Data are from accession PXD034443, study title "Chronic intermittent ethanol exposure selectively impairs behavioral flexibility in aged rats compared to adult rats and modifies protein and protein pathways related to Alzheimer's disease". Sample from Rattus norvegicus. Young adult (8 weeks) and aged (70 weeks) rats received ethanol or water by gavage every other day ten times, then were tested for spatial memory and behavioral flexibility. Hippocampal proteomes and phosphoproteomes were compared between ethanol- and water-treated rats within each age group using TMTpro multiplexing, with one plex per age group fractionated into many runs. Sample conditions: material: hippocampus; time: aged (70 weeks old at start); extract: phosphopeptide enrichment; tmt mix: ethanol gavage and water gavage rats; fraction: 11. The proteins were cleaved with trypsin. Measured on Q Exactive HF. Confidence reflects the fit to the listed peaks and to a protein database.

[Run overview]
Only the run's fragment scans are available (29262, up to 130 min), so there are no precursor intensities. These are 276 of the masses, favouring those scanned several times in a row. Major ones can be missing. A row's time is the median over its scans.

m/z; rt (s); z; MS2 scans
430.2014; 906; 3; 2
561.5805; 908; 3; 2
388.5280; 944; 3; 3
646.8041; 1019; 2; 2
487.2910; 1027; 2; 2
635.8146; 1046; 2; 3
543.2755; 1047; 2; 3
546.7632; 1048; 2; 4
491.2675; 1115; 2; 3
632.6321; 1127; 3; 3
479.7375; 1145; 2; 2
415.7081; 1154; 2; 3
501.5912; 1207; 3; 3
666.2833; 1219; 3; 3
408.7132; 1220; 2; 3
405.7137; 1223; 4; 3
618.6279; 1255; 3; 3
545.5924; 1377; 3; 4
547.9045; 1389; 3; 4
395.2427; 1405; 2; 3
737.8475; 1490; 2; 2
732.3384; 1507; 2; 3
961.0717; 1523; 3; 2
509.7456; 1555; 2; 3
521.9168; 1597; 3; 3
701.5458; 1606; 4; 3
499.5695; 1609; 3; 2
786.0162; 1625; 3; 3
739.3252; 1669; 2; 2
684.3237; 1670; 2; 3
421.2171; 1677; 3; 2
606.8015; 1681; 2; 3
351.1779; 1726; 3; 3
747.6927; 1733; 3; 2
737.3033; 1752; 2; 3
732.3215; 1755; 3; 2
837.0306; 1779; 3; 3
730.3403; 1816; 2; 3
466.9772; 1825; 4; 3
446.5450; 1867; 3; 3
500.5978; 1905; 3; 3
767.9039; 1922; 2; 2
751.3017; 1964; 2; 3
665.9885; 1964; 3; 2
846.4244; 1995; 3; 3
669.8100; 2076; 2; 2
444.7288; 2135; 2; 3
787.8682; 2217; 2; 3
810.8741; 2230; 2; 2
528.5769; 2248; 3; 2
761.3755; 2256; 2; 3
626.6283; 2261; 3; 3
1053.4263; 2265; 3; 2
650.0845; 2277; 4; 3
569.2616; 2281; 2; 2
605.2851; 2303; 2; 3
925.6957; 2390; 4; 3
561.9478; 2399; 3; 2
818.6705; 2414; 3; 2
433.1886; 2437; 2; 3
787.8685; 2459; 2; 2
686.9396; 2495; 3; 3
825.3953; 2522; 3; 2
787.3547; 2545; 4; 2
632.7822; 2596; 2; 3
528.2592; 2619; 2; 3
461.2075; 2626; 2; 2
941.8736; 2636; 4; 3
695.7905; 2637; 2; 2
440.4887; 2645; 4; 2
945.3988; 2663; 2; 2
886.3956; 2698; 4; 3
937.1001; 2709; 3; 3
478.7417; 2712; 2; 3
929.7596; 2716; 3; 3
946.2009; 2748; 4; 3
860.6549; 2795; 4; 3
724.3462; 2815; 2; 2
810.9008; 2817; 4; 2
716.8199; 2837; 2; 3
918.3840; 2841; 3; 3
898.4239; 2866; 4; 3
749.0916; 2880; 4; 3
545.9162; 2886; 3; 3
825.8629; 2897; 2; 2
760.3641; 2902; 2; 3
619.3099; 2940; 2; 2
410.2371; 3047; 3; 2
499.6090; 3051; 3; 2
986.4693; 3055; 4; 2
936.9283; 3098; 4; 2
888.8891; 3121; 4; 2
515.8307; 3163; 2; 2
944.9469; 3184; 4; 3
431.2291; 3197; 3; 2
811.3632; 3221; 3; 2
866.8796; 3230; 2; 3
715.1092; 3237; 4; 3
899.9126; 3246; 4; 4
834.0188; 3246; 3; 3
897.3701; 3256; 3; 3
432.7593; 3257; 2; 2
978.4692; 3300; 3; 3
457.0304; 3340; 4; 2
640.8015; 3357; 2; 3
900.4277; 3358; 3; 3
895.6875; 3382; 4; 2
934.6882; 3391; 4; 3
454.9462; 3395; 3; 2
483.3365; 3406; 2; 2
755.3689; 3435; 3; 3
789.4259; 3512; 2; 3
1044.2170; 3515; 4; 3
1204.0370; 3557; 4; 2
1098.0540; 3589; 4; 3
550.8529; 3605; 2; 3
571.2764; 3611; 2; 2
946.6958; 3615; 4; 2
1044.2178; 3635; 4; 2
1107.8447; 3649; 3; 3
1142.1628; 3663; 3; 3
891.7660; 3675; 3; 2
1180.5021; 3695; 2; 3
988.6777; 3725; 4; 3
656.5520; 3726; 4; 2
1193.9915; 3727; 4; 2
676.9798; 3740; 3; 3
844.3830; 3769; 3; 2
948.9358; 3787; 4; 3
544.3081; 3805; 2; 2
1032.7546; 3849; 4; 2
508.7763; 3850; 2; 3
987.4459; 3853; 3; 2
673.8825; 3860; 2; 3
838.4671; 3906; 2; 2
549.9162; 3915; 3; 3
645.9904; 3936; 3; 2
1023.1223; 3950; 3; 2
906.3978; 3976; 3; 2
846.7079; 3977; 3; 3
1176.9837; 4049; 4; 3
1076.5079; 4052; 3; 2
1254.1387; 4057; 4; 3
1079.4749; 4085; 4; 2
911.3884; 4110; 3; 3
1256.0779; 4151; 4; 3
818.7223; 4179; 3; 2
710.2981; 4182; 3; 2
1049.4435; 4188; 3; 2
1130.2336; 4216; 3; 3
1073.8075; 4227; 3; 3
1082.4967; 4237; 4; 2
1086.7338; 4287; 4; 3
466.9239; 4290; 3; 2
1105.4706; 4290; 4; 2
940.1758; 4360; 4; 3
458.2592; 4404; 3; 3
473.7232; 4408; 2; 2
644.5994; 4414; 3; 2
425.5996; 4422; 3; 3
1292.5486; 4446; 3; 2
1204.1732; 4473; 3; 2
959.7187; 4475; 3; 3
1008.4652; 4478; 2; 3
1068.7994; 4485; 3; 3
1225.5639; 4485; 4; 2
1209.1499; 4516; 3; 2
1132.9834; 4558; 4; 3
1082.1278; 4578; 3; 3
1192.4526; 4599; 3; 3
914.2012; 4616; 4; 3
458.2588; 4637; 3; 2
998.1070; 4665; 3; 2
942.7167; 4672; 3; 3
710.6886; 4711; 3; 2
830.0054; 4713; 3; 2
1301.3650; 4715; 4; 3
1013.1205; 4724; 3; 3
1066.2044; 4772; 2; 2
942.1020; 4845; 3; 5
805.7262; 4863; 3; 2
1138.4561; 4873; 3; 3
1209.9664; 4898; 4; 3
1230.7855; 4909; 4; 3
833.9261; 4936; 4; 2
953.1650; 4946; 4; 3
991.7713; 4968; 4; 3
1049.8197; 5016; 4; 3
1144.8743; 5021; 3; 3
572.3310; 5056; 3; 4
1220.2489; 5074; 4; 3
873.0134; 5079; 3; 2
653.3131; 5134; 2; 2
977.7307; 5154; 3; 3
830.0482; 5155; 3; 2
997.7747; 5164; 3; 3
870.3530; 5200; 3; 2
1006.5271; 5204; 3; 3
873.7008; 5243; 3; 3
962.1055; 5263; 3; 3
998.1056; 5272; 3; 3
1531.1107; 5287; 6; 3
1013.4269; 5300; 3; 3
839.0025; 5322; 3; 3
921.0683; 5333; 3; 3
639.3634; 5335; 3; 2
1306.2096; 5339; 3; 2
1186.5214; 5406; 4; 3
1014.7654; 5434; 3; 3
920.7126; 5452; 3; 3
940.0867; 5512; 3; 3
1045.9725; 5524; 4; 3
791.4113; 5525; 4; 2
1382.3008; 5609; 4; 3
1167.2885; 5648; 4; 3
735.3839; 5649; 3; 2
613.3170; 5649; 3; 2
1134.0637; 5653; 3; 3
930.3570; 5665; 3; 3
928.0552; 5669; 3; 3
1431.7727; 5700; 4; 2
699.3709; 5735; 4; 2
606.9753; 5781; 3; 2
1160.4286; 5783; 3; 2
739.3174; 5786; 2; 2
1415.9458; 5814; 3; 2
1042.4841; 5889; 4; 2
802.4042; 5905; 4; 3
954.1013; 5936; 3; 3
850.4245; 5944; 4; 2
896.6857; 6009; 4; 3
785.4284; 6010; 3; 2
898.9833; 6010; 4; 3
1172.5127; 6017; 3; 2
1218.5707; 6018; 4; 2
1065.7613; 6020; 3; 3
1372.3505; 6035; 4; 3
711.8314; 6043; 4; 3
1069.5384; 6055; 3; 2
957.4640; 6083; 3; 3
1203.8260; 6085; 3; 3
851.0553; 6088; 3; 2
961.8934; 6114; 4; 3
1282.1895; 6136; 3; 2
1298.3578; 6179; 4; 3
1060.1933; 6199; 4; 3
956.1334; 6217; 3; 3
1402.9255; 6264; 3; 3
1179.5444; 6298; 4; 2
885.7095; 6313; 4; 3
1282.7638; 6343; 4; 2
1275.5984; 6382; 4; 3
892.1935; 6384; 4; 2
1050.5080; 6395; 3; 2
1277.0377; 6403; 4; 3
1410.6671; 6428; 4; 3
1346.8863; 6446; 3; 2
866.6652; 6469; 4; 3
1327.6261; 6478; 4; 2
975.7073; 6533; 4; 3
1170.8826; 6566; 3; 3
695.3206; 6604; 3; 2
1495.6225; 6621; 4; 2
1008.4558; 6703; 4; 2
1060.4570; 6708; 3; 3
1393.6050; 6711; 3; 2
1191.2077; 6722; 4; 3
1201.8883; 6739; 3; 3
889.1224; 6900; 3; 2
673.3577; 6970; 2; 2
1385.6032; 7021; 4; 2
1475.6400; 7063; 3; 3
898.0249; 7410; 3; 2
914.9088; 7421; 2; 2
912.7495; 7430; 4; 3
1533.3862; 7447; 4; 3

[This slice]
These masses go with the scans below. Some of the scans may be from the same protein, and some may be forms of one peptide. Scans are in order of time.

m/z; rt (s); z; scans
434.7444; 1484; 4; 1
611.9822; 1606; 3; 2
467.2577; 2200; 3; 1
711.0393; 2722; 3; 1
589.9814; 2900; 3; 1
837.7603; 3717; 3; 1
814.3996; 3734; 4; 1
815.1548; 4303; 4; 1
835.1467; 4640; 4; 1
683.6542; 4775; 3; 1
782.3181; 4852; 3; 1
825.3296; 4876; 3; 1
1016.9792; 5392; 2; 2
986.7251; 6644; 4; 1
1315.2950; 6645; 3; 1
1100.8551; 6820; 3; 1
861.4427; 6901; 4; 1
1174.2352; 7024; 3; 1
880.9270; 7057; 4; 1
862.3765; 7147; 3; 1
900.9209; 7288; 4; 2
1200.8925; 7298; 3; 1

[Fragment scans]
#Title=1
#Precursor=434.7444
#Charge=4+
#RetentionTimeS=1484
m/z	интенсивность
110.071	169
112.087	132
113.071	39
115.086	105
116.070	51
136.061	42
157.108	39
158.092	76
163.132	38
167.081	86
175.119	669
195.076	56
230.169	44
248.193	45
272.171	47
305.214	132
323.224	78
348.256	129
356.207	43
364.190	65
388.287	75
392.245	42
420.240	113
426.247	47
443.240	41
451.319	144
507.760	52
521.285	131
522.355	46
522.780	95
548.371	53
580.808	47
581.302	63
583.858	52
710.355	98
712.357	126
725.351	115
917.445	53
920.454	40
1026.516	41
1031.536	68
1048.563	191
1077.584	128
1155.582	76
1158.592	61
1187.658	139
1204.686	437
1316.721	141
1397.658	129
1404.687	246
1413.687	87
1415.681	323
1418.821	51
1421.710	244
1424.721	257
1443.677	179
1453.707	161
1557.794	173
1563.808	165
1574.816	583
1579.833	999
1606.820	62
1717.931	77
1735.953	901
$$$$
Annotated peaks: 175.119 y1; 426.247 y4^2+; 1077.584 y6; 580.808 y7^2+; 1316.721 y8; 420.240 b1; 443.240 b5^2+; 507.760 b6^2+; 521.285 b8^3+; 157.108 y1-H2O; 158.092 y1-NH3; 392.245 a1; 1735.953 parent; 112.087 imm R-NH3; 305.214 whole tag
Proposed peptides: {"[+304.2071]-DRT[-18.0106]PEEK[+304.2071]DR": "85%", "[+304.2071]-DRTPE[-18.0106]EK[+304.2071]DR": "5%"}

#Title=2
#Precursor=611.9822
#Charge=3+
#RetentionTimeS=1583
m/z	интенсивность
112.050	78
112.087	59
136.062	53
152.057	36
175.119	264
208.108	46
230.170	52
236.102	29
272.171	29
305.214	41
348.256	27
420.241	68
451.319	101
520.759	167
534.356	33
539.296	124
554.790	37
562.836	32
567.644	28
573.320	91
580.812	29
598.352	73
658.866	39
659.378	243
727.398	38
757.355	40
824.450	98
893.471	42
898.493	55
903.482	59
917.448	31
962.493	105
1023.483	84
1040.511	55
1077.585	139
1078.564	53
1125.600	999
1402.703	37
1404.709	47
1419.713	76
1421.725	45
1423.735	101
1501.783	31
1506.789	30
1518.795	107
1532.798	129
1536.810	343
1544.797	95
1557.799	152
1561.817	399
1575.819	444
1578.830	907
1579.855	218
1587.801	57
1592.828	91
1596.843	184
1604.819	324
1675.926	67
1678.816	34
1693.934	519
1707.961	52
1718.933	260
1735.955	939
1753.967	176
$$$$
Relative to scan 1, the neutral mass is about 97.98 Da heavier. The peaks in common include scan 1's b1, y1 and y6.
Annotated peaks: 175.119 y1; 1077.585 y6; 539.296 y6^2+; 420.241 b1; 757.355 b3; 1544.797 b7; 580.812 y7-H3PO4^2+; 658.866 y8-H3PO4^2+; 659.378 b3-H3PO4; 112.087 imm R-NH3; 305.214 whole tag
Proposed peptides: {"[+304.2071]-DRT[+79.9663]PEEK[+304.2071]DR": "99%"}

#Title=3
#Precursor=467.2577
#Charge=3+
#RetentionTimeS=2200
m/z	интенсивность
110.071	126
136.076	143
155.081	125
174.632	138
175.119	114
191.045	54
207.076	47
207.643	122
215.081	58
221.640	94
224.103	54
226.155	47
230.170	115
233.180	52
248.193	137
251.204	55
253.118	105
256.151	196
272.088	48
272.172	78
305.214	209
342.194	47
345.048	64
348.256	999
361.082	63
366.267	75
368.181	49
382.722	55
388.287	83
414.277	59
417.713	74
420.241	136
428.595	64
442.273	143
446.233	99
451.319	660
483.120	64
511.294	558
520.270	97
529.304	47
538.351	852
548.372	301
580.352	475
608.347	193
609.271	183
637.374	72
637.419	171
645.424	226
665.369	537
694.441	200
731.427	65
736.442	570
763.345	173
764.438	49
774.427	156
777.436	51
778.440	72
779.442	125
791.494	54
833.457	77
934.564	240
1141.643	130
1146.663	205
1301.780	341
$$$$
Annotated peaks: 451.319 y1; 538.351 y2; 637.419 y3; 694.441 y4; 791.494 y5; 442.273 b1; 221.640 b1^2+; 609.271 b2; 763.345 b4; 511.294 b2-H3PO4; 256.151 b2-H3PO4^2+; 608.347 b3-H3PO4; 665.369 b4-H3PO4; 764.438 b5-H3PO4; 382.722 b5-H3PO4^2+; 414.277 a1; 110.071 imm H; 305.214 whole tag
Proposed peptides: {"[+304.2071]-HS[+79.9663]PGVSK[+304.2071]": "99%"}

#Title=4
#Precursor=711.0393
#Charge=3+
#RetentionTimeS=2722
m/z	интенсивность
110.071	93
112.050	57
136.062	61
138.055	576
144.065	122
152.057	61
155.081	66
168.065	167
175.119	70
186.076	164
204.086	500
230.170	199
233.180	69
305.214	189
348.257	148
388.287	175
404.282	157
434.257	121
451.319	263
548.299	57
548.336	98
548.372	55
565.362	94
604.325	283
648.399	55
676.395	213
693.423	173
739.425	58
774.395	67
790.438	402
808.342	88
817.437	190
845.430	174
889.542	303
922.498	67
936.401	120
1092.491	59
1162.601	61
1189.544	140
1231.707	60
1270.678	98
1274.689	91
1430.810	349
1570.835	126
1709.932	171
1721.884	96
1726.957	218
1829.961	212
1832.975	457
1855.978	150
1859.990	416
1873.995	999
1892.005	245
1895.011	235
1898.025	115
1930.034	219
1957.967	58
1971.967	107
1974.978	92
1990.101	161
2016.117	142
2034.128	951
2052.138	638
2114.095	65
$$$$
Annotated peaks: 451.319 y1; 693.423 y4; 889.542 y6; 1231.707 y9; 434.257 b1; 676.395 y4-NH3; 604.325 b3-H3PO4; 305.214 whole tag
Proposed peptides: {"[+304.2071]-ETS[+79.9663]PTRGEPVGGQK[+304.2071]": "70%", "[+304.2071]-ET[+79.9663]SPTRGEPVGGQK[+304.2071]": "15%", "anything else": "15%"}

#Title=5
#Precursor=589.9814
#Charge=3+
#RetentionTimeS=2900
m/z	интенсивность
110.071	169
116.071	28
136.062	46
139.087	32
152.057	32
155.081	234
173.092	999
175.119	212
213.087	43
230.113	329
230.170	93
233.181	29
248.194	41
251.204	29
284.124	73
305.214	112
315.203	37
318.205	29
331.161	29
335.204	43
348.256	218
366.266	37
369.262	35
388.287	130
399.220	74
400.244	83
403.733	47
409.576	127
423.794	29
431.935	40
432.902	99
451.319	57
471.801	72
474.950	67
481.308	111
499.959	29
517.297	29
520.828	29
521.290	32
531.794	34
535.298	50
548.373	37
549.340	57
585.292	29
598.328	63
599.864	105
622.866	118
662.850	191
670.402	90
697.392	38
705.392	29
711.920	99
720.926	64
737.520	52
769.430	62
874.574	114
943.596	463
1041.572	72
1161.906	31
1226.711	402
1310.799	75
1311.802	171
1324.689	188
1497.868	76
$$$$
Annotated peaks: 173.092 y2; 230.113 y3; 331.161 y4; 737.520 b1; 369.262 b1^2+; 874.574 b2; 1041.572 b3; 521.290 b3^2+; 598.328 b5^2+; 1324.689 b6; 662.850 b6^2+; 155.081 y2-H2O; 943.596 b3-H3PO4; 520.828 b4-H3PO4^2+; 549.340 b5-H3PO4^2+; 1226.711 b6-H3PO4; 670.402 b7-H3PO4^2+; 720.926 b8-H3PO4^2+; 1497.868 b9-H3PO4; 284.124 internal-PGE; 110.071 imm H; 305.214 whole tag
Proposed peptides: {"[+304.2071]-K[+304.2071]HS[+79.9663]PGEITGPG": "99%"}

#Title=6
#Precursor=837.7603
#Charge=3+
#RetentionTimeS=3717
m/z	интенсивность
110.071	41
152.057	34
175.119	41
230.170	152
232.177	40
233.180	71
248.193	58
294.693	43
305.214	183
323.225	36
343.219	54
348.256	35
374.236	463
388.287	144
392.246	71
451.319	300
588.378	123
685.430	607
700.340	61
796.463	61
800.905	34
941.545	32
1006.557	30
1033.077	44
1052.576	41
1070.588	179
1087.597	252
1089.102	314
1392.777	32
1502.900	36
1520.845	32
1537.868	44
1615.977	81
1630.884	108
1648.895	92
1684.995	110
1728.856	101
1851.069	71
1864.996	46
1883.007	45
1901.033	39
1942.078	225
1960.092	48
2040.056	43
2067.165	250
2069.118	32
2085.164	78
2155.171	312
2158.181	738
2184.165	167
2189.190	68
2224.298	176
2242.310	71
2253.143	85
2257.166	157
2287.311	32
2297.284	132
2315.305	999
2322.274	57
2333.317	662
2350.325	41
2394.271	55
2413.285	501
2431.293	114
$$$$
Annotated peaks: 451.319 y1; 588.378 y2; 294.693 y2^2+; 685.430 y3; 343.219 y3^2+; 941.545 y5; 1070.588 y6; 1502.900 y7; 1615.977 y8; 2040.056 y11; 796.463 y4-NH3; 1052.576 y6-H2O; 1684.995 y9-H3PO4; 1942.078 y11-H3PO4; 800.905 b8-H3PO4^2+; 1728.856 b9-H3PO4; 110.071 imm H; 305.214 whole tag
Proposed peptides: {"[+304.2071]-S[+79.9663]PC[+57.0215]S[+79.9663]LK[+304.2071]EQQPHK[+304.2071]": "99%"}

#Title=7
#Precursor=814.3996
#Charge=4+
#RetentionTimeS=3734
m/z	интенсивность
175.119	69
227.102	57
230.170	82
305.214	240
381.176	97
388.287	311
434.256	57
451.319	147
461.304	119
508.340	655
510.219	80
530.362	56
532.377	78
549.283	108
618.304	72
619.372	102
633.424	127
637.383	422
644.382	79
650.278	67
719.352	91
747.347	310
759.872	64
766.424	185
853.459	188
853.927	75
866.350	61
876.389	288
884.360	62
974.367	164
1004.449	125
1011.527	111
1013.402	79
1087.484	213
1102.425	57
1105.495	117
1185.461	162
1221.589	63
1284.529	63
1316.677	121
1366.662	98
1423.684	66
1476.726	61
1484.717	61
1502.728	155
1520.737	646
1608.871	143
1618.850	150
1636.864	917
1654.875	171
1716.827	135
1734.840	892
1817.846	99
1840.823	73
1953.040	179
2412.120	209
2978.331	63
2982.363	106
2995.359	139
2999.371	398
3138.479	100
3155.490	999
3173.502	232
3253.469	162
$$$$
Annotated peaks: 451.319 y1; 508.340 y2; 637.383 y3; 766.424 y4; 853.459 y5; 1011.527 y7; 1366.662 y10; 1423.684 y11; 1520.737 y12; 1953.040 y13; 434.256 b1; 549.283 b2; 974.367 b5; 1102.425 b6; 1734.840 b9; 619.372 y3-H2O; 1502.728 y12-H2O; 618.304 b3-H3PO4; 747.347 b4-H3PO4; 876.389 b5-H3PO4; 1004.449 b6-H3PO4; 1105.495 b7-H3PO4; 1185.461 b7-H2O; 1284.529 b8-H2O; 1636.864 b9-H3PO4; 1716.827 b9-H2O; 227.102 internal-PE; 381.176 internal-PGPE; 510.219 internal-PGPEE; 530.362 internal-K[+304.2071]P; 532.377 internal-VK[+304.2071]; 633.424 internal-TVK[+304.2071]; 305.214 whole tag
Proposed peptides: {"[+304.2071]-EDS[+79.9663]EEQTVK[+304.2071]PGPEEGTSEEGK[+304.2071]": "99%"}

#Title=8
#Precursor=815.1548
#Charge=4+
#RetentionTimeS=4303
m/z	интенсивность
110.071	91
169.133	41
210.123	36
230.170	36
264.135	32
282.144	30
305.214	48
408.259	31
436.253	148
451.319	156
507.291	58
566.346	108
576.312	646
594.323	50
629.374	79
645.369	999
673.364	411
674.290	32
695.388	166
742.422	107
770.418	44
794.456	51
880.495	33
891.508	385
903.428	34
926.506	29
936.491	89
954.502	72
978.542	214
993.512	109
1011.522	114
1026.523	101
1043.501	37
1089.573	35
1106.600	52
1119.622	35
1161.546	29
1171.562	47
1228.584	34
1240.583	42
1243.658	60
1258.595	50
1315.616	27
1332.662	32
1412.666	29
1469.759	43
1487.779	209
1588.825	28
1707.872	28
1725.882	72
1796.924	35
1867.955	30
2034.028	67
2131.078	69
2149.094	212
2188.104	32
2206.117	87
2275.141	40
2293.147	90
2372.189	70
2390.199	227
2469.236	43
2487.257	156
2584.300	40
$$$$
Annotated peaks: 451.319 y1; 566.346 y2; 695.388 y3; 794.456 y4; 891.508 y5; 978.542 y6; 1106.600 y7; 1243.658 y8; 1487.779 y10; 1588.825 y11; 1725.882 y12; 1796.924 y13; 1867.955 y14; 1026.523 y16^2+; 2149.094 y17; 2206.117 y18; 2293.147 y19; 2390.199 y20; 2487.257 y21; 2584.300 y22; 436.253 b1; 507.291 b2; 674.290 b3; 1089.573 y7-NH3; 1469.759 y10-H2O; 1707.872 y12-H2O; 2034.028 y16-H2O; 2131.078 y17-H2O; 2188.104 y18-H2O; 2275.141 y19-H2O; 2372.189 y20-H2O; 2469.236 y21-H2O; 576.312 b3-H3PO4; 673.364 b4-H3PO4; 770.418 b5-H3PO4; 954.502 b7-H3PO4; 1011.522 b8-H3PO4; 408.259 a1; 264.135 internal-PPS-H2O; 282.144 internal-PPS; 110.071 imm H; 305.214 whole tag
Proposed peptides: {"[+304.2071]-MAS[+79.9663]PPPSGPPSAAHTPFHQSPVEDK[+304.2071]": "99%"}

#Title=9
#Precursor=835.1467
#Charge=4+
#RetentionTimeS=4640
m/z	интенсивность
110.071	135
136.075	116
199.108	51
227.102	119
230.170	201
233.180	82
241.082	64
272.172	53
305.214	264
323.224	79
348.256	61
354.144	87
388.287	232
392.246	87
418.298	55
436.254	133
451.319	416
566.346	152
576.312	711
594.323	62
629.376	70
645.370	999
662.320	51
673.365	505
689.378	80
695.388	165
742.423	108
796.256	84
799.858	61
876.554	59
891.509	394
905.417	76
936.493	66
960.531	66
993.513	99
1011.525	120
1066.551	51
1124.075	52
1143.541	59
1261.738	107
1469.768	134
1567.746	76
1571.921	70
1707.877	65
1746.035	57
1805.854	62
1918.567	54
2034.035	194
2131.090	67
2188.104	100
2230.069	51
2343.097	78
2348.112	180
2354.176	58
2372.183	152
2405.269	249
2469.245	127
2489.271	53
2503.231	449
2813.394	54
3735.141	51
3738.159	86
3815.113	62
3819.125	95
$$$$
Compared with scan 8, this peptide measures about 79.97 Da heavier. The peaks in common include that scan's b1, y1, y2, y3 and y5. Moved by the same mass: scan 8's y10 to 1567.746, y12 to 1805.854.
Annotated peaks: 451.319 y1; 566.346 y2; 695.388 y3; 891.509 y5; 662.320 y8^2+; 1567.746 y10; 1805.854 y12; 1143.541 y18^2+; 436.254 b1; 960.531 y6-H3PO4; 1469.768 y10-H3PO4; 1707.877 y12-H3PO4; 2034.035 y16-H3PO4; 2131.090 y17-H3PO4; 2188.104 y18-H3PO4; 2372.183 y20-H3PO4; 2469.245 y21-H3PO4; 576.312 b3-H3PO4; 673.365 b4-H3PO4; 1011.525 b8-H3PO4; 199.108 internal-TP; 110.071 imm H; 305.214 whole tag
Proposed peptides: {"[+304.2071]-MAS[+79.9663]PPPSGPPSAAHTPFHQS[+79.9663]PVEDK[+304.2071]": "85%", "[+304.2071]-MASPPPS[+79.9663]GPPSAAHTPFHQS[+79.9663]PVEDK[+304.2071]": "10%"}

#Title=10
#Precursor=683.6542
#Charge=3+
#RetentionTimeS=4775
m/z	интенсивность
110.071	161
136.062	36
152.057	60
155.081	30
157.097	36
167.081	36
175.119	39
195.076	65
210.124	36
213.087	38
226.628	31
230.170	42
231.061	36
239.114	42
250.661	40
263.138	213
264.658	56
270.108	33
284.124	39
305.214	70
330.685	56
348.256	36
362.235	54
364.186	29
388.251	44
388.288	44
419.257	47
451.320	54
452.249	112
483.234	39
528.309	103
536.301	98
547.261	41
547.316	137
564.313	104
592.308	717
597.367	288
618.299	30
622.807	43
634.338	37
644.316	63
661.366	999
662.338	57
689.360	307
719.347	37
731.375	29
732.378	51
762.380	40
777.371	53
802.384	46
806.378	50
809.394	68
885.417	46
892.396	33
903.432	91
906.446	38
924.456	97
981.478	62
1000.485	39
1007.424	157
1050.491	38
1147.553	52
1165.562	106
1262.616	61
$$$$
Annotated peaks: 263.138 y2; 364.186 y3; 924.456 y9; 981.478 y10; 1165.562 y12; 1262.616 y13; 452.249 b1; 483.234 y4-H2O; 809.394 y8-H2O; 906.446 y9-H2O; 1050.491 y11-H2O; 1147.553 y12-H2O; 622.807 y13-H2O^2+; 592.308 b3-H3PO4; 689.360 b4-H3PO4; 110.071 imm H; 305.214 whole tag
Proposed peptides: {"[+304.2071]-M[+15.9949]AS[+79.9663]PPPSGPPSAAHTPF": "99%"}

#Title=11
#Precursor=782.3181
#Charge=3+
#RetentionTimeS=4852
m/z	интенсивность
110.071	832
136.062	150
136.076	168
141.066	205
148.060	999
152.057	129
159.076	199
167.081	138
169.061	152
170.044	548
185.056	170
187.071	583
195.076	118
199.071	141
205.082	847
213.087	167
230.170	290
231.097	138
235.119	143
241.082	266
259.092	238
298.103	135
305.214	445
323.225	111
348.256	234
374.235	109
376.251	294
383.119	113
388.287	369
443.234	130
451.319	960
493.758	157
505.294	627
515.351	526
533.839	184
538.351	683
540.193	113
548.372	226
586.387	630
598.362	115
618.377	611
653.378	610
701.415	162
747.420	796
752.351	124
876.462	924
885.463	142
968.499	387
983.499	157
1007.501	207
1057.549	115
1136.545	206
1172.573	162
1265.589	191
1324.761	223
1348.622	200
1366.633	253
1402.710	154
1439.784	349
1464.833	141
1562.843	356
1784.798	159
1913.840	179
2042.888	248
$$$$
Annotated peaks: 148.060 y1; 205.082 y2; 376.251 b1; 505.294 b2; 618.377 b3; 747.420 b4; 876.462 b5; 1007.501 b6; 1136.545 b7; 1265.589 b8; 1366.633 b9; 752.351 b10^2+; 187.071 y2-H2O; 1348.622 b9-H2O; 1784.798 b13-H3PO4; 1913.840 b14-H3PO4; 2042.888 b15-H3PO4; 348.256 a1; 213.087 internal-ET-H2O; 231.097 internal-ET; 235.119 internal-HP; 241.082 internal-EE-H2O; 259.092 internal-EE; 110.071 imm H; 305.214 whole tag
Proposed peptides: {"[+304.2071]-AELEEMEETHPS[+79.9663]DEEGE": "98%"}

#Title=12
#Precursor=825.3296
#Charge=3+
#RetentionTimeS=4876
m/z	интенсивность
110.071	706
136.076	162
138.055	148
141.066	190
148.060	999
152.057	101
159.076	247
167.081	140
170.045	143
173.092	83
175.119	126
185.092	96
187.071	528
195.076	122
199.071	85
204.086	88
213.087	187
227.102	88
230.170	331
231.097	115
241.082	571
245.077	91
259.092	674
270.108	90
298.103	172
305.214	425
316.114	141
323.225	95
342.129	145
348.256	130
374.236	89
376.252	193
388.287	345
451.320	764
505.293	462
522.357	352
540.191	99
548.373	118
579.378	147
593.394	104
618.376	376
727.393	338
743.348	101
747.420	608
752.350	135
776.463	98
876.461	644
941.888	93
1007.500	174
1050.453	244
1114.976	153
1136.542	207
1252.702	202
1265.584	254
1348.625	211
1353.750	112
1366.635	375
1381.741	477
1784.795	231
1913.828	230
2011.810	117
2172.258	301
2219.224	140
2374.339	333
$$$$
Relative to scan 11, this peptide measures about 129.03 Da heavier. Recurring here: scan 11's b4, b5, b6, b7, b8, b9, b10^2+ and y1.
Annotated peaks: 148.060 y1; 376.252 b1; 505.293 b2; 618.376 b3; 747.420 b4; 876.461 b5; 1007.500 b6; 1136.542 b7; 1265.584 b8; 1366.635 b9; 752.350 b10^2+; 941.888 b13^2+; 2011.810 b14; 259.092 y2-H2O; 316.114 y3-H2O; 1348.625 b9-H2O; 743.348 b10-H2O^2+; 1784.795 b13-H3PO4; 1913.828 b14-H3PO4; 1050.453 b16-H3PO4^2+; 1114.976 b17-H3PO4^2+; 348.256 a1; 159.076 internal-EG-CO; 187.071 internal-EG; 213.087 internal-ET-H2O; 231.097 internal-ET; 245.077 internal-DE; 110.071 imm H; 305.214 whole tag
Proposed peptides: {"[+304.2071]-AELEEMEETHPS[+79.9663]DEEGEE": "98%"}

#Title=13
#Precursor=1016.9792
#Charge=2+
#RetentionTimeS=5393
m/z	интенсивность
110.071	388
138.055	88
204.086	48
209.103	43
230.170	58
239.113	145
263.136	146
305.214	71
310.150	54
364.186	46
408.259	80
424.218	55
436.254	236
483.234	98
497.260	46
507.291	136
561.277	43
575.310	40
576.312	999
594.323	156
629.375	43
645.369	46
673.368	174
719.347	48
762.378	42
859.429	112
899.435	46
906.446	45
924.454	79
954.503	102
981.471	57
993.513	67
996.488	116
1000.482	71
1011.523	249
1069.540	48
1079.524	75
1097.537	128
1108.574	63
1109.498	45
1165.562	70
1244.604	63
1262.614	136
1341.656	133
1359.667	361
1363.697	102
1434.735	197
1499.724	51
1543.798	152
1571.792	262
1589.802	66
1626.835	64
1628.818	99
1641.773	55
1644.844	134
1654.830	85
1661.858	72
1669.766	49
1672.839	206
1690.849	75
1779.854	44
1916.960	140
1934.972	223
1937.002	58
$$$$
Relative to scan 10, the neutral mass is about 16.00 Da lighter. The peaks in common include scan 10's y2, y3, y9, y10, y12 and y13. Moved by the same mass: scan 10's b1 to 436.254.
Annotated peaks: 263.136 y2; 364.186 y3; 924.454 y9; 981.471 y10; 1165.562 y12; 1262.614 y13; 1359.667 y14; 436.254 b1; 507.291 b2; 1109.498 b8; 1669.766 b14; 483.234 y4-H2O; 906.446 y9-H2O; 1244.604 y13-H2O; 1341.656 y14-H2O; 1499.724 y16-H3PO4; 576.312 b3-H3PO4; 673.368 b4-H3PO4; 954.503 b7-H3PO4; 1011.523 b8-H3PO4; 1108.574 b9-H3PO4; 1363.697 b12-H3PO4; 1434.735 b13-H3PO4; 1571.792 b14-H3PO4; 1672.839 b15-H3PO4; 408.259 a1; 1641.773 a14; 209.103 internal-AH; 239.113 internal-HT; 310.150 internal-AHT; 424.218 internal-PPSAA; 561.277 internal-PPSAAH; 110.071 imm H; 305.214 whole tag
Proposed peptides: {"[+304.2071]-MAS[+79.9663]PPPSGPPSAAHTPF": "90%", "[+304.2071]-MASPPPS[+79.9663]GPPSAAHTPF": "5%"}

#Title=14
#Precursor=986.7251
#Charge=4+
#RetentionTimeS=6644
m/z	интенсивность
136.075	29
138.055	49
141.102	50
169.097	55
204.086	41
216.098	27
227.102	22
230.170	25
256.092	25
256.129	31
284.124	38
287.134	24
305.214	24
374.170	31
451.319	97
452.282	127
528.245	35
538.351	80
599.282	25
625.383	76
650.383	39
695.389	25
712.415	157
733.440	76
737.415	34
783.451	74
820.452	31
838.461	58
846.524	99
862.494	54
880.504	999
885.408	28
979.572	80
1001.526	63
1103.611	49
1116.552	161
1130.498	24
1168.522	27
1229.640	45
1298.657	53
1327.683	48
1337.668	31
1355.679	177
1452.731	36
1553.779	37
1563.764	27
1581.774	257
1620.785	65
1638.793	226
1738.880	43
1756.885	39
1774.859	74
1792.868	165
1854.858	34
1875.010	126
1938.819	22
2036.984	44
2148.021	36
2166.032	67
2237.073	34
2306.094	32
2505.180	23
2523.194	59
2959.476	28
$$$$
Annotated peaks: 451.319 y1; 538.351 y2; 625.383 y3; 712.415 y4; 783.451 y5; 880.504 y6; 979.572 y7; 452.282 b1; 650.383 b3; 737.415 b4; 838.461 b5; 1001.526 b6; 1116.552 b7; 1229.640 b8; 695.389 y4-NH3; 862.494 y6-H2O; 820.452 b5-H2O; 1298.657 b9-H3PO4; 1355.679 b10-H3PO4; 1452.731 b11-H3PO4; 1581.774 b12-H3PO4; 1638.793 b13-H3PO4; 1792.868 b15-H3PO4; 2036.984 b17-H3PO4; 2166.032 b18-H3PO4; 2237.073 b19-H3PO4; 2523.194 b22-H3PO4; 141.102 internal-PA-CO; 169.097 internal-PA; 216.098 internal-SQ; 227.102 internal-PE; 256.129 internal-PAS; 284.124 internal-GPE; 287.134 internal-ASQ; 374.170 internal-PFE; 528.245 internal-PGPFE; 599.282 internal-PGPFEA; 136.075 imm Y; 305.214 whole tag
Proposed peptides: {"[+304.2071]-FPTSTYDLS[+79.9663]GPEGPGPFEASQAADSAVPASSSK[+304.2071]": "99%"}

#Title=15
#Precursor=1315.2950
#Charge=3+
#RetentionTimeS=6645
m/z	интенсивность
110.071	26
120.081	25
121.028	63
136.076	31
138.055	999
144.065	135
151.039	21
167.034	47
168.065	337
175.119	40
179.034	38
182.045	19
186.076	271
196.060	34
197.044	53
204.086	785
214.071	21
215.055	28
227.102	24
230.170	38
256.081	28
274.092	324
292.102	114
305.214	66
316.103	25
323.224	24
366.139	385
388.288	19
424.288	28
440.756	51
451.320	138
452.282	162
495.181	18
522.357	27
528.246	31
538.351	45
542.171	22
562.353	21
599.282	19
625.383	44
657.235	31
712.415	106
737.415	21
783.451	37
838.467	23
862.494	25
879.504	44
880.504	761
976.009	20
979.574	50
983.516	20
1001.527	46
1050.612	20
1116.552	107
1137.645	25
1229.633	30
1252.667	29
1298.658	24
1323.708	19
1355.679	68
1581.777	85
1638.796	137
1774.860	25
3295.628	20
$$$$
The same neutral mass as scan 14, at another charge and at about the same time. Shared peaks include that scan's b8, y1, y2, y3, y4, y5, y6 and y7.
Annotated peaks: 451.320 y1; 538.351 y2; 625.383 y3; 712.415 y4; 783.451 y5; 880.504 y6; 440.756 y6^2+; 979.574 y7; 1050.612 y8; 1137.645 y9; 1252.667 y10; 1323.708 y11; 452.282 b1; 737.415 b4; 838.467 b5; 1001.527 b6; 1116.552 b7; 1229.633 b8; 862.494 y6-H2O; 983.516 b6-H2O; 1298.658 b9-H3PO4; 1355.679 b10-H3PO4; 1581.777 b12-H3PO4; 1638.796 b13-H3PO4; 424.288 a1; 528.246 internal-PGPFE; 599.282 internal-PGPFEA; 120.081 imm F; 136.076 imm Y; 305.214 whole tag
Proposed peptides: {"[+304.2071]-FPTSTYDLS[+79.9663]GPEGPGPFEASQAADSAVPASSSK[+304.2071]": "98%"}

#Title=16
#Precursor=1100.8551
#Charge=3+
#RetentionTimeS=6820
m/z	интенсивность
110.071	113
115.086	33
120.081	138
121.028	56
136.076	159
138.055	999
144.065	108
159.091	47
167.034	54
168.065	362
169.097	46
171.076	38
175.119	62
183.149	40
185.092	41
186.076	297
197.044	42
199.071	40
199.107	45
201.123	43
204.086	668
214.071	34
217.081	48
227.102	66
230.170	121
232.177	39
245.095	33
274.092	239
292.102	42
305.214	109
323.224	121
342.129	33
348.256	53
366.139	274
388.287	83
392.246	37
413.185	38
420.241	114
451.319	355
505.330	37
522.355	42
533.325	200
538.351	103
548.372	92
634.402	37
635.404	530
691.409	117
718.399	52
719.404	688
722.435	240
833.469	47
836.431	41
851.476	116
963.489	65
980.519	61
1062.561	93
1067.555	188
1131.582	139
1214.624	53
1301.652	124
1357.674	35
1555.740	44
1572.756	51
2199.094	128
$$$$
Annotated peaks: 451.319 y1; 538.351 y2; 635.404 y3; 722.435 y4; 851.476 y5; 980.519 y6; 1067.555 y7; 1214.624 y8; 1301.652 y9; 420.241 b1; 533.325 b2; 719.404 b3; 963.489 b5; 1062.561 b6; 833.469 y5-H2O; 1131.582 b7-H3PO4; 1357.674 b9-H3PO4; 392.246 a1; 505.330 a2; 691.409 a3; 185.092 internal-SP; 199.071 internal-DT-H2O; 199.107 internal-PE-CO; 201.123 internal-SL; 217.081 internal-DT; 227.102 internal-PE; 245.095 internal-PM[+15.9949]; 342.129 internal-PED; 120.081 imm F; 159.091 imm W; 305.214 whole tag
Proposed peptides: {"[+304.2071]-DLWPM[+15.9949]VS[+79.9663]PEDTQSLSFSEESPSK[+304.2071]": "98%"}

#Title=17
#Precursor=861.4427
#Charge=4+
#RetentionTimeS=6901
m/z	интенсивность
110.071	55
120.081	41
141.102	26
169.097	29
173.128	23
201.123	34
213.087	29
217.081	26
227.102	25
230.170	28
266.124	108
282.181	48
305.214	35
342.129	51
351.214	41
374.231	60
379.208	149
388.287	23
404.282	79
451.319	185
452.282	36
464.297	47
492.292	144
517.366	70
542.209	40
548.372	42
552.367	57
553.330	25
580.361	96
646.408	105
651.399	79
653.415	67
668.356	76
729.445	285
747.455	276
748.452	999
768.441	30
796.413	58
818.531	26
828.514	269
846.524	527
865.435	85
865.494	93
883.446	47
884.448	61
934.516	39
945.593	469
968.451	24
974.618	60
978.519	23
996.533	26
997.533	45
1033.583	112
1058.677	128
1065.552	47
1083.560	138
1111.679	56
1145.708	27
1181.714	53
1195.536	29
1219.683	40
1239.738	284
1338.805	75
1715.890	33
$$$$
Annotated peaks: 451.319 y1; 552.367 y2; 653.415 y3; 768.441 y4; 865.494 y5; 452.282 b1; 553.330 b2; 668.356 b3; 796.413 b4; 883.446 b5; 996.533 b6; 1083.560 b7; 934.516 y6-H3PO4; 1033.583 y7-H3PO4; 1219.683 y9-H3PO4; 865.435 b5-H2O; 978.519 b6-H2O; 1065.552 b7-H2O; 120.081 imm F; 305.214 whole tag; 884.448 b5 isotope; 997.533 b6 isotope
Proposed peptides: {"[+304.2071]-FTDQSLSPEDAESLSVLSVVS[+79.9663]PDTTK[+304.2071] at M+2": "95%"}

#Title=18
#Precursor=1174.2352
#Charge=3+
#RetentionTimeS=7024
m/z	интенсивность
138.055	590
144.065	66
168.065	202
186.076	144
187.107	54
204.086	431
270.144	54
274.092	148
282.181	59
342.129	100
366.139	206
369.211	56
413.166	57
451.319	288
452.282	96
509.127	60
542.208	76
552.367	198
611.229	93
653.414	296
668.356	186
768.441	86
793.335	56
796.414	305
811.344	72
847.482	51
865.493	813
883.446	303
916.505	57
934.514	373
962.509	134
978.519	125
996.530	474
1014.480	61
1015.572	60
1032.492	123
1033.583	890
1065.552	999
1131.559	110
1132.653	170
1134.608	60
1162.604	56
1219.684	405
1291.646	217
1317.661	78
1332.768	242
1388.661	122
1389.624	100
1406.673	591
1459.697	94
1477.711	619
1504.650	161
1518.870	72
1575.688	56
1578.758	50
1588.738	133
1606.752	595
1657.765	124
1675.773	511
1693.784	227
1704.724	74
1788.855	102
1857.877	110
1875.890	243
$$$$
Annotated peaks: 451.319 y1; 552.367 y2; 653.414 y3; 768.441 y4; 865.493 y5; 1032.492 y6; 1131.559 y7; 1317.661 y9; 452.282 b1; 668.356 b3; 796.414 b4; 883.446 b5; 996.530 b6; 1389.624 b9; 1504.650 b10; 1575.688 b11; 1704.724 b12; 847.482 y5-H2O; 934.514 y6-H3PO4; 1014.480 y6-H2O; 1033.583 y7-H3PO4; 1132.653 y8-H3PO4; 1219.684 y9-H3PO4; 1332.768 y10-H3PO4; 1518.870 y12-H3PO4; 978.519 b6-H2O; 1065.552 b7-H3PO4; 1162.604 b8-H3PO4; 1291.646 b9-H3PO4; 1406.673 b10-H3PO4; 1477.711 b11-H3PO4; 1606.752 b12-H3PO4; 1693.784 b13-H3PO4; 187.107 internal-SV; 342.129 internal-PED; 366.139 internal-VVS[+79.9663]; 413.166 internal-PEDA; 509.127 internal-S[+79.9663]PED; 542.208 internal-PEDAE
Proposed peptides: {"[+304.2071]-FTDQSLS[+79.9663]PEDAESLSVLSVVS[+79.9663]PDTTK[+304.2071]": "99%"}

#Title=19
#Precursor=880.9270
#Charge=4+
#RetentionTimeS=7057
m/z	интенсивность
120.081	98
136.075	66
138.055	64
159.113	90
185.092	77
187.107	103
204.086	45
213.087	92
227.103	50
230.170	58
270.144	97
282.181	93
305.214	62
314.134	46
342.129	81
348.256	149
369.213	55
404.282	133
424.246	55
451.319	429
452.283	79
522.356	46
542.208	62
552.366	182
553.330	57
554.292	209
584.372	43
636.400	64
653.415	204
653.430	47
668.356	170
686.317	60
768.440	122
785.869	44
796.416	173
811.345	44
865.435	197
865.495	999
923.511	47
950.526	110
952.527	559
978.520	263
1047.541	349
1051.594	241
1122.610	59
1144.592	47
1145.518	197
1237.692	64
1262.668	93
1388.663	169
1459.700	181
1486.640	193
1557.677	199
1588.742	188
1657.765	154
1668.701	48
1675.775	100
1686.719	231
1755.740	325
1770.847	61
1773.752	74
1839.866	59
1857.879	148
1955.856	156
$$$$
Same neutral mass as scan 18, at another charge. A modification may sit on another residue here, which would move the fragments between the two sites. The peaks in common include that scan's b1, b3, b4, y1, y2, y3, y4 and y5.
Annotated peaks: 451.319 y1; 552.366 y2; 653.415 y3; 768.440 y4; 865.495 y5; 952.527 y6; 1051.594 y7; 1237.692 y9; 452.283 b1; 553.330 b2; 668.356 b3; 796.416 b4; 424.246 y5-H2O^2+; 865.435 b5-H3PO4; 978.520 b6-H3PO4; 1145.518 b7-H3PO4; 1486.640 b10-H3PO4; 1557.677 b11-H3PO4; 1686.719 b12-H3PO4; 1773.752 b13-H3PO4; 159.113 internal-SV-CO; 185.092 internal-SP; 187.107 internal-SV; 213.087 internal-PD; 227.103 internal-PE; 314.134 internal-PDT; 342.129 internal-PED; 542.208 internal-PEDAE; 120.081 imm F; 305.214 whole tag
Proposed peptides: {"[+304.2071]-FTDQS[+79.9663]LS[+79.9663]PEDAESLSVLSVVSPDTTK[+304.2071]": "99%"}

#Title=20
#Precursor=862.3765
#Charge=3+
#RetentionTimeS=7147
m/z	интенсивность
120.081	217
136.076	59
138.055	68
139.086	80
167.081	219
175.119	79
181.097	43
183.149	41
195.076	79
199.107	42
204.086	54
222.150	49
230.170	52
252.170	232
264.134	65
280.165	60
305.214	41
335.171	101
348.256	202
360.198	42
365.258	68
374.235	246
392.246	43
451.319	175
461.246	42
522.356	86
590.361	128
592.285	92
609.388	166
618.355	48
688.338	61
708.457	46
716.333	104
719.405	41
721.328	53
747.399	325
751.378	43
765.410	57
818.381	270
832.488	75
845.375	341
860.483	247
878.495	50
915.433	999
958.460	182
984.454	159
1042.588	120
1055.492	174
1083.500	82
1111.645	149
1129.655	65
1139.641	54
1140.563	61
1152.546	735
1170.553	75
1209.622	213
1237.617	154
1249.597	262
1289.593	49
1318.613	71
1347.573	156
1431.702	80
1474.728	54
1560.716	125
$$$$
Annotated peaks: 175.119 y1; 360.198 y3; 461.246 y4; 592.285 y5; 721.328 y6; 818.381 y7; 915.433 y8; 1347.573 y12; 716.333 b3; 845.375 b4; 958.460 b5; 984.454 y9-H3PO4; 1055.492 y10-H3PO4; 1152.546 y11-H3PO4; 1249.597 y12-H3PO4; 618.355 b3-H3PO4; 747.399 b4-H3PO4; 860.483 b5-H3PO4; 1140.563 b7-H3PO4; 1237.617 b8-H3PO4; 688.338 a3; 120.081 imm F; 305.214 whole tag
Proposed peptides: {"[+304.2071]-S[+79.9663]PFEIIS[+79.9663]PPAS[+79.9663]PPEMTGQR": "90%"}

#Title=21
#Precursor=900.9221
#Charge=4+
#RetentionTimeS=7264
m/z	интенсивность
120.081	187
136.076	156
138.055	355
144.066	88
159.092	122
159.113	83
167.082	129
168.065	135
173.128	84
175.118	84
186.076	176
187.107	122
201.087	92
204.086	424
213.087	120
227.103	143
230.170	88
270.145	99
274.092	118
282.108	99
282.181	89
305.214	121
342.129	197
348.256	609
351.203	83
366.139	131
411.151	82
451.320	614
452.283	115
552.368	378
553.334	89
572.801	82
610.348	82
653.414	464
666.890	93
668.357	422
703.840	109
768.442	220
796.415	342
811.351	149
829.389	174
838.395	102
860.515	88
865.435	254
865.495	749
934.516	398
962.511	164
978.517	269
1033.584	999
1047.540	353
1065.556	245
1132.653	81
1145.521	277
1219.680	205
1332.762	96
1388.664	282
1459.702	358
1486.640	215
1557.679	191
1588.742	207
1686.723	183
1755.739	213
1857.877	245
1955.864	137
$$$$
Relative to scan 18, the neutral mass is about 79.98 Da heavier. The peaks in common include scan 18's b1, b3, b4, y1, y2, y3, y4 and y5.
Annotated peaks: 451.320 y1; 552.368 y2; 653.414 y3; 768.442 y4; 865.495 y5; 452.283 b1; 553.334 b2; 668.357 b3; 796.415 b4; 934.516 y6-H3PO4; 1033.584 y7-H3PO4; 1132.653 y8-H3PO4; 1219.680 y9-H3PO4; 610.348 y9-H3PO4^2+; 1332.762 y10-H3PO4; 666.890 y10-H3PO4^2+; 865.435 b5-H3PO4; 978.517 b6-H3PO4; 1145.521 b7-H3PO4; 1486.640 b10-H3PO4; 1557.679 b11-H3PO4; 1686.723 b12-H3PO4; 159.113 internal-SV-CO; 187.107 internal-SV; 201.087 internal-AE; 213.087 internal-PD; 227.103 internal-PE; 342.129 internal-PED; 366.139 internal-VVS[+79.9663]; 120.081 imm F; 305.214 whole tag
Proposed peptides: {"[+304.2071]-FTDQS[+79.9663]LS[+79.9663]PEDAESLSVLSVVS[+79.9663]PDTTK[+304.2071]": "90%"}

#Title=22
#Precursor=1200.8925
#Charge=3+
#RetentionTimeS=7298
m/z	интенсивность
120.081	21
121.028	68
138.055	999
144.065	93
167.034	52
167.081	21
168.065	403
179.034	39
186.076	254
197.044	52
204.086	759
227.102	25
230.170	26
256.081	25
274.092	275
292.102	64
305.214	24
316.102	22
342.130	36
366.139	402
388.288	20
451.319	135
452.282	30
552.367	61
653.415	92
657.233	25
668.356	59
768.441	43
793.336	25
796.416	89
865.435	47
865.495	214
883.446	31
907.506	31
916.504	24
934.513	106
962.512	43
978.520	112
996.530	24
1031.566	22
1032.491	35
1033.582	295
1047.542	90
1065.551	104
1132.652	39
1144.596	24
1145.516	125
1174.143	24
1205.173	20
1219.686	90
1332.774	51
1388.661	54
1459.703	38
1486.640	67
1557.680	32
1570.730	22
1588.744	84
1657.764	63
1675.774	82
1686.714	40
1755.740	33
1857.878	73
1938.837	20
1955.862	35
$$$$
Same neutral mass as scan 21, at another charge. Recurring here: scan 21's b1, b3, b4, y1, y2, y3, y4 and y5.
Annotated peaks: 451.319 y1; 552.367 y2; 653.415 y3; 768.441 y4; 865.495 y5; 1032.491 y6; 452.282 b1; 668.356 b3; 796.416 b4; 934.513 y6-H3PO4; 1033.582 y7-H3PO4; 1132.652 y8-H3PO4; 1219.686 y9-H3PO4; 1332.774 y10-H3PO4; 865.435 b5-H3PO4; 978.520 b6-H3PO4; 1145.516 b7-H3PO4; 1486.640 b10-H3PO4; 1557.680 b11-H3PO4; 1686.714 b12-H3PO4; 342.130 internal-PED; 366.139 internal-VVS[+79.9663]; 120.081 imm F; 305.214 whole tag
Proposed peptides: {"[+304.2071]-FTDQS[+79.9663]LS[+79.9663]PEDAESLSVLSVVS[+79.9663]PDTTK[+304.2071]": "50%", "[+304.2071]-FTDQSLS[+79.9663]PEDAES[+79.9663]LSVLSVVS[+79.9663]PDTTK[+304.2071]": "25%", "[+304.2071]-FTDQSLS[+79.9663]PEDAESLS[+79.9663]VLSVVS[+79.9663]PDTTK[+304.2071]": "20%"}

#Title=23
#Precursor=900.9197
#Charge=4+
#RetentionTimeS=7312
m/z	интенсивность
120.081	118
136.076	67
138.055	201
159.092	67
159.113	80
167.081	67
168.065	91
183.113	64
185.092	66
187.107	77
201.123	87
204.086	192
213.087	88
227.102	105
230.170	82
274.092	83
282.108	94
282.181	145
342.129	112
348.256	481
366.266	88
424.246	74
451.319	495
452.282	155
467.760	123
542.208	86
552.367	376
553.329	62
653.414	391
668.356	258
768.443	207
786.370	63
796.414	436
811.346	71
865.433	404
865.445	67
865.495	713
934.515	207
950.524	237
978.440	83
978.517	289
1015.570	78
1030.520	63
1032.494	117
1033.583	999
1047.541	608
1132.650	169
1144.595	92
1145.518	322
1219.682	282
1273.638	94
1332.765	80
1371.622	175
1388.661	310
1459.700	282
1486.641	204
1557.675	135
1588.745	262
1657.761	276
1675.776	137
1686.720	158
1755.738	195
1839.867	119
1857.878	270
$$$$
Same precursor as scan 21. Shared peaks include scan 21's b2, b3, b4, y1, y2, y3, y4 and y5.
Annotated peaks: 451.319 y1; 552.367 y2; 653.414 y3; 768.443 y4; 865.495 y5; 1032.494 y6; 452.282 b1; 553.329 b2; 668.356 b3; 796.414 b4; 424.246 y5-H2O^2+; 934.515 y6-H3PO4; 467.760 y6-H3PO4^2+; 1033.583 y7-H3PO4; 1132.650 y8-H3PO4; 1219.682 y9-H3PO4; 1332.765 y10-H3PO4; 865.433 b5-H3PO4; 978.517 b6-H3PO4; 1145.518 b7-H3PO4; 1371.622 b9-H3PO4; 1486.641 b10-H3PO4; 1557.675 b11-H3PO4; 1686.720 b12-H3PO4; 159.113 internal-SV-CO; 183.113 internal-SL-H2O; 185.092 internal-PD-CO; 187.107 internal-SV; 201.123 internal-SL; 213.087 internal-PD; 227.102 internal-PE; 342.129 internal-PED; 542.208 internal-PEDAE; 120.081 imm F
Proposed peptides: {"[+304.2071]-FTDQS[+79.9663]LS[+79.9663]PEDAESLSVLSVVS[+79.9663]PDTTK[+304.2071]": "98%"}

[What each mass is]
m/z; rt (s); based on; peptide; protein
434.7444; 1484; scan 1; [+304.2071]-DRT[-18.0106]PEEK[+304.2071]DR (site uncertain); Map1a
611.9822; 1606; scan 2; [+304.2071]-DRT[+79.9663]PEEK[+304.2071]DR; Map1a
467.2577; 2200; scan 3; [+304.2071]-HS[+79.9663]PGVSK[+304.2071]; Map1a
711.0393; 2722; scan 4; [+304.2071]-ETS[+79.9663]PTRGEPVGGQK[+304.2071] (site uncertain); Map1a
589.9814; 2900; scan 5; [+304.2071]-K[+304.2071]HS[+79.9663]PGEITGPG; Map1a
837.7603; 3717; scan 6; [+304.2071]-S[+79.9663]PC[+57.0215]S[+79.9663]LK[+304.2071]EQQPHK[+304.2071]; Map1a
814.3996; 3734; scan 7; [+304.2071]-EDS[+79.9663]EEQTVK[+304.2071]PGPEEGTSEEGK[+304.2071]; Map1a
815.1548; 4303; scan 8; [+304.2071]-MAS[+79.9663]PPPSGPPSAAHTPFHQSPVEDK[+304.2071]; Map1a
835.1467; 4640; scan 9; [+304.2071]-MAS[+79.9663]PPPSGPPSAAHTPFHQS[+79.9663]PVEDK[+304.2071] (site uncertain); Map1a
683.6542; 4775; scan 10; [+304.2071]-M[+15.9949]AS[+79.9663]PPPSGPPSAAHTPF; Map1a
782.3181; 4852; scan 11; [+304.2071]-AELEEMEETHPS[+79.9663]DEEGE; Map1a
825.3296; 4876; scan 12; [+304.2071]-AELEEMEETHPS[+79.9663]DEEGEE; Map1a
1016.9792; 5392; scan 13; [+304.2071]-MAS[+79.9663]PPPSGPPSAAHTPF (site uncertain); Map1a
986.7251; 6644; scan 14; [+304.2071]-FPTSTYDLS[+79.9663]GPEGPGPFEASQAADSAVPASSSK[+304.2071]; Map1a
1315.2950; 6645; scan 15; [+304.2071]-FPTSTYDLS[+79.9663]GPEGPGPFEASQAADSAVPASSSK[+304.2071]; Map1a
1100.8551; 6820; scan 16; [+304.2071]-DLWPM[+15.9949]VS[+79.9663]PEDTQSLSFSEESPSK[+304.2071]; Map1a
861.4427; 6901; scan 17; [+304.2071]-FTDQSLSPEDAESLSVLSVVS[+79.9663]PDTTK[+304.2071] at M+2; Map1a
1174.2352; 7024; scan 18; [+304.2071]-FTDQSLS[+79.9663]PEDAESLSVLSVVS[+79.9663]PDTTK[+304.2071]; Map1a
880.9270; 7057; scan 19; [+304.2071]-FTDQS[+79.9663]LS[+79.9663]PEDAESLSVLSVVSPDTTK[+304.2071]; Map1a
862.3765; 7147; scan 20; [+304.2071]-S[+79.9663]PFEIIS[+79.9663]PPAS[+79.9663]PPEMTGQR; Map1a
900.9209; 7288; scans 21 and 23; [+304.2071]-FTDQS[+79.9663]LS[+79.9663]PEDAESLSVLSVVS[+79.9663]PDTTK[+304.2071]; Map1a
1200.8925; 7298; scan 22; [+304.2071]-FTDQS[+79.9663]LS[+79.9663]PEDAESLSVLSVVS[+79.9663]PDTTK[+304.2071] (site uncertain); Map1a

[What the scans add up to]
- Scans 1, 2, 3, 4, 5, 6, 7, 8, 9, 10, 11, 12, 13, 14, 15, 16, 17, 18, 19, 20, 21, 22 and 23: 14 peptides of Microtubule-associated protein 1A (Map1a, P34926). These scans cover residues 655-672, 766-798, 988-1012, 1028-1055, 1128-1153, 1160-1194, 1278-1288, 1458-1466, 1620-1633 and 1757-1775 of its 2774 residues.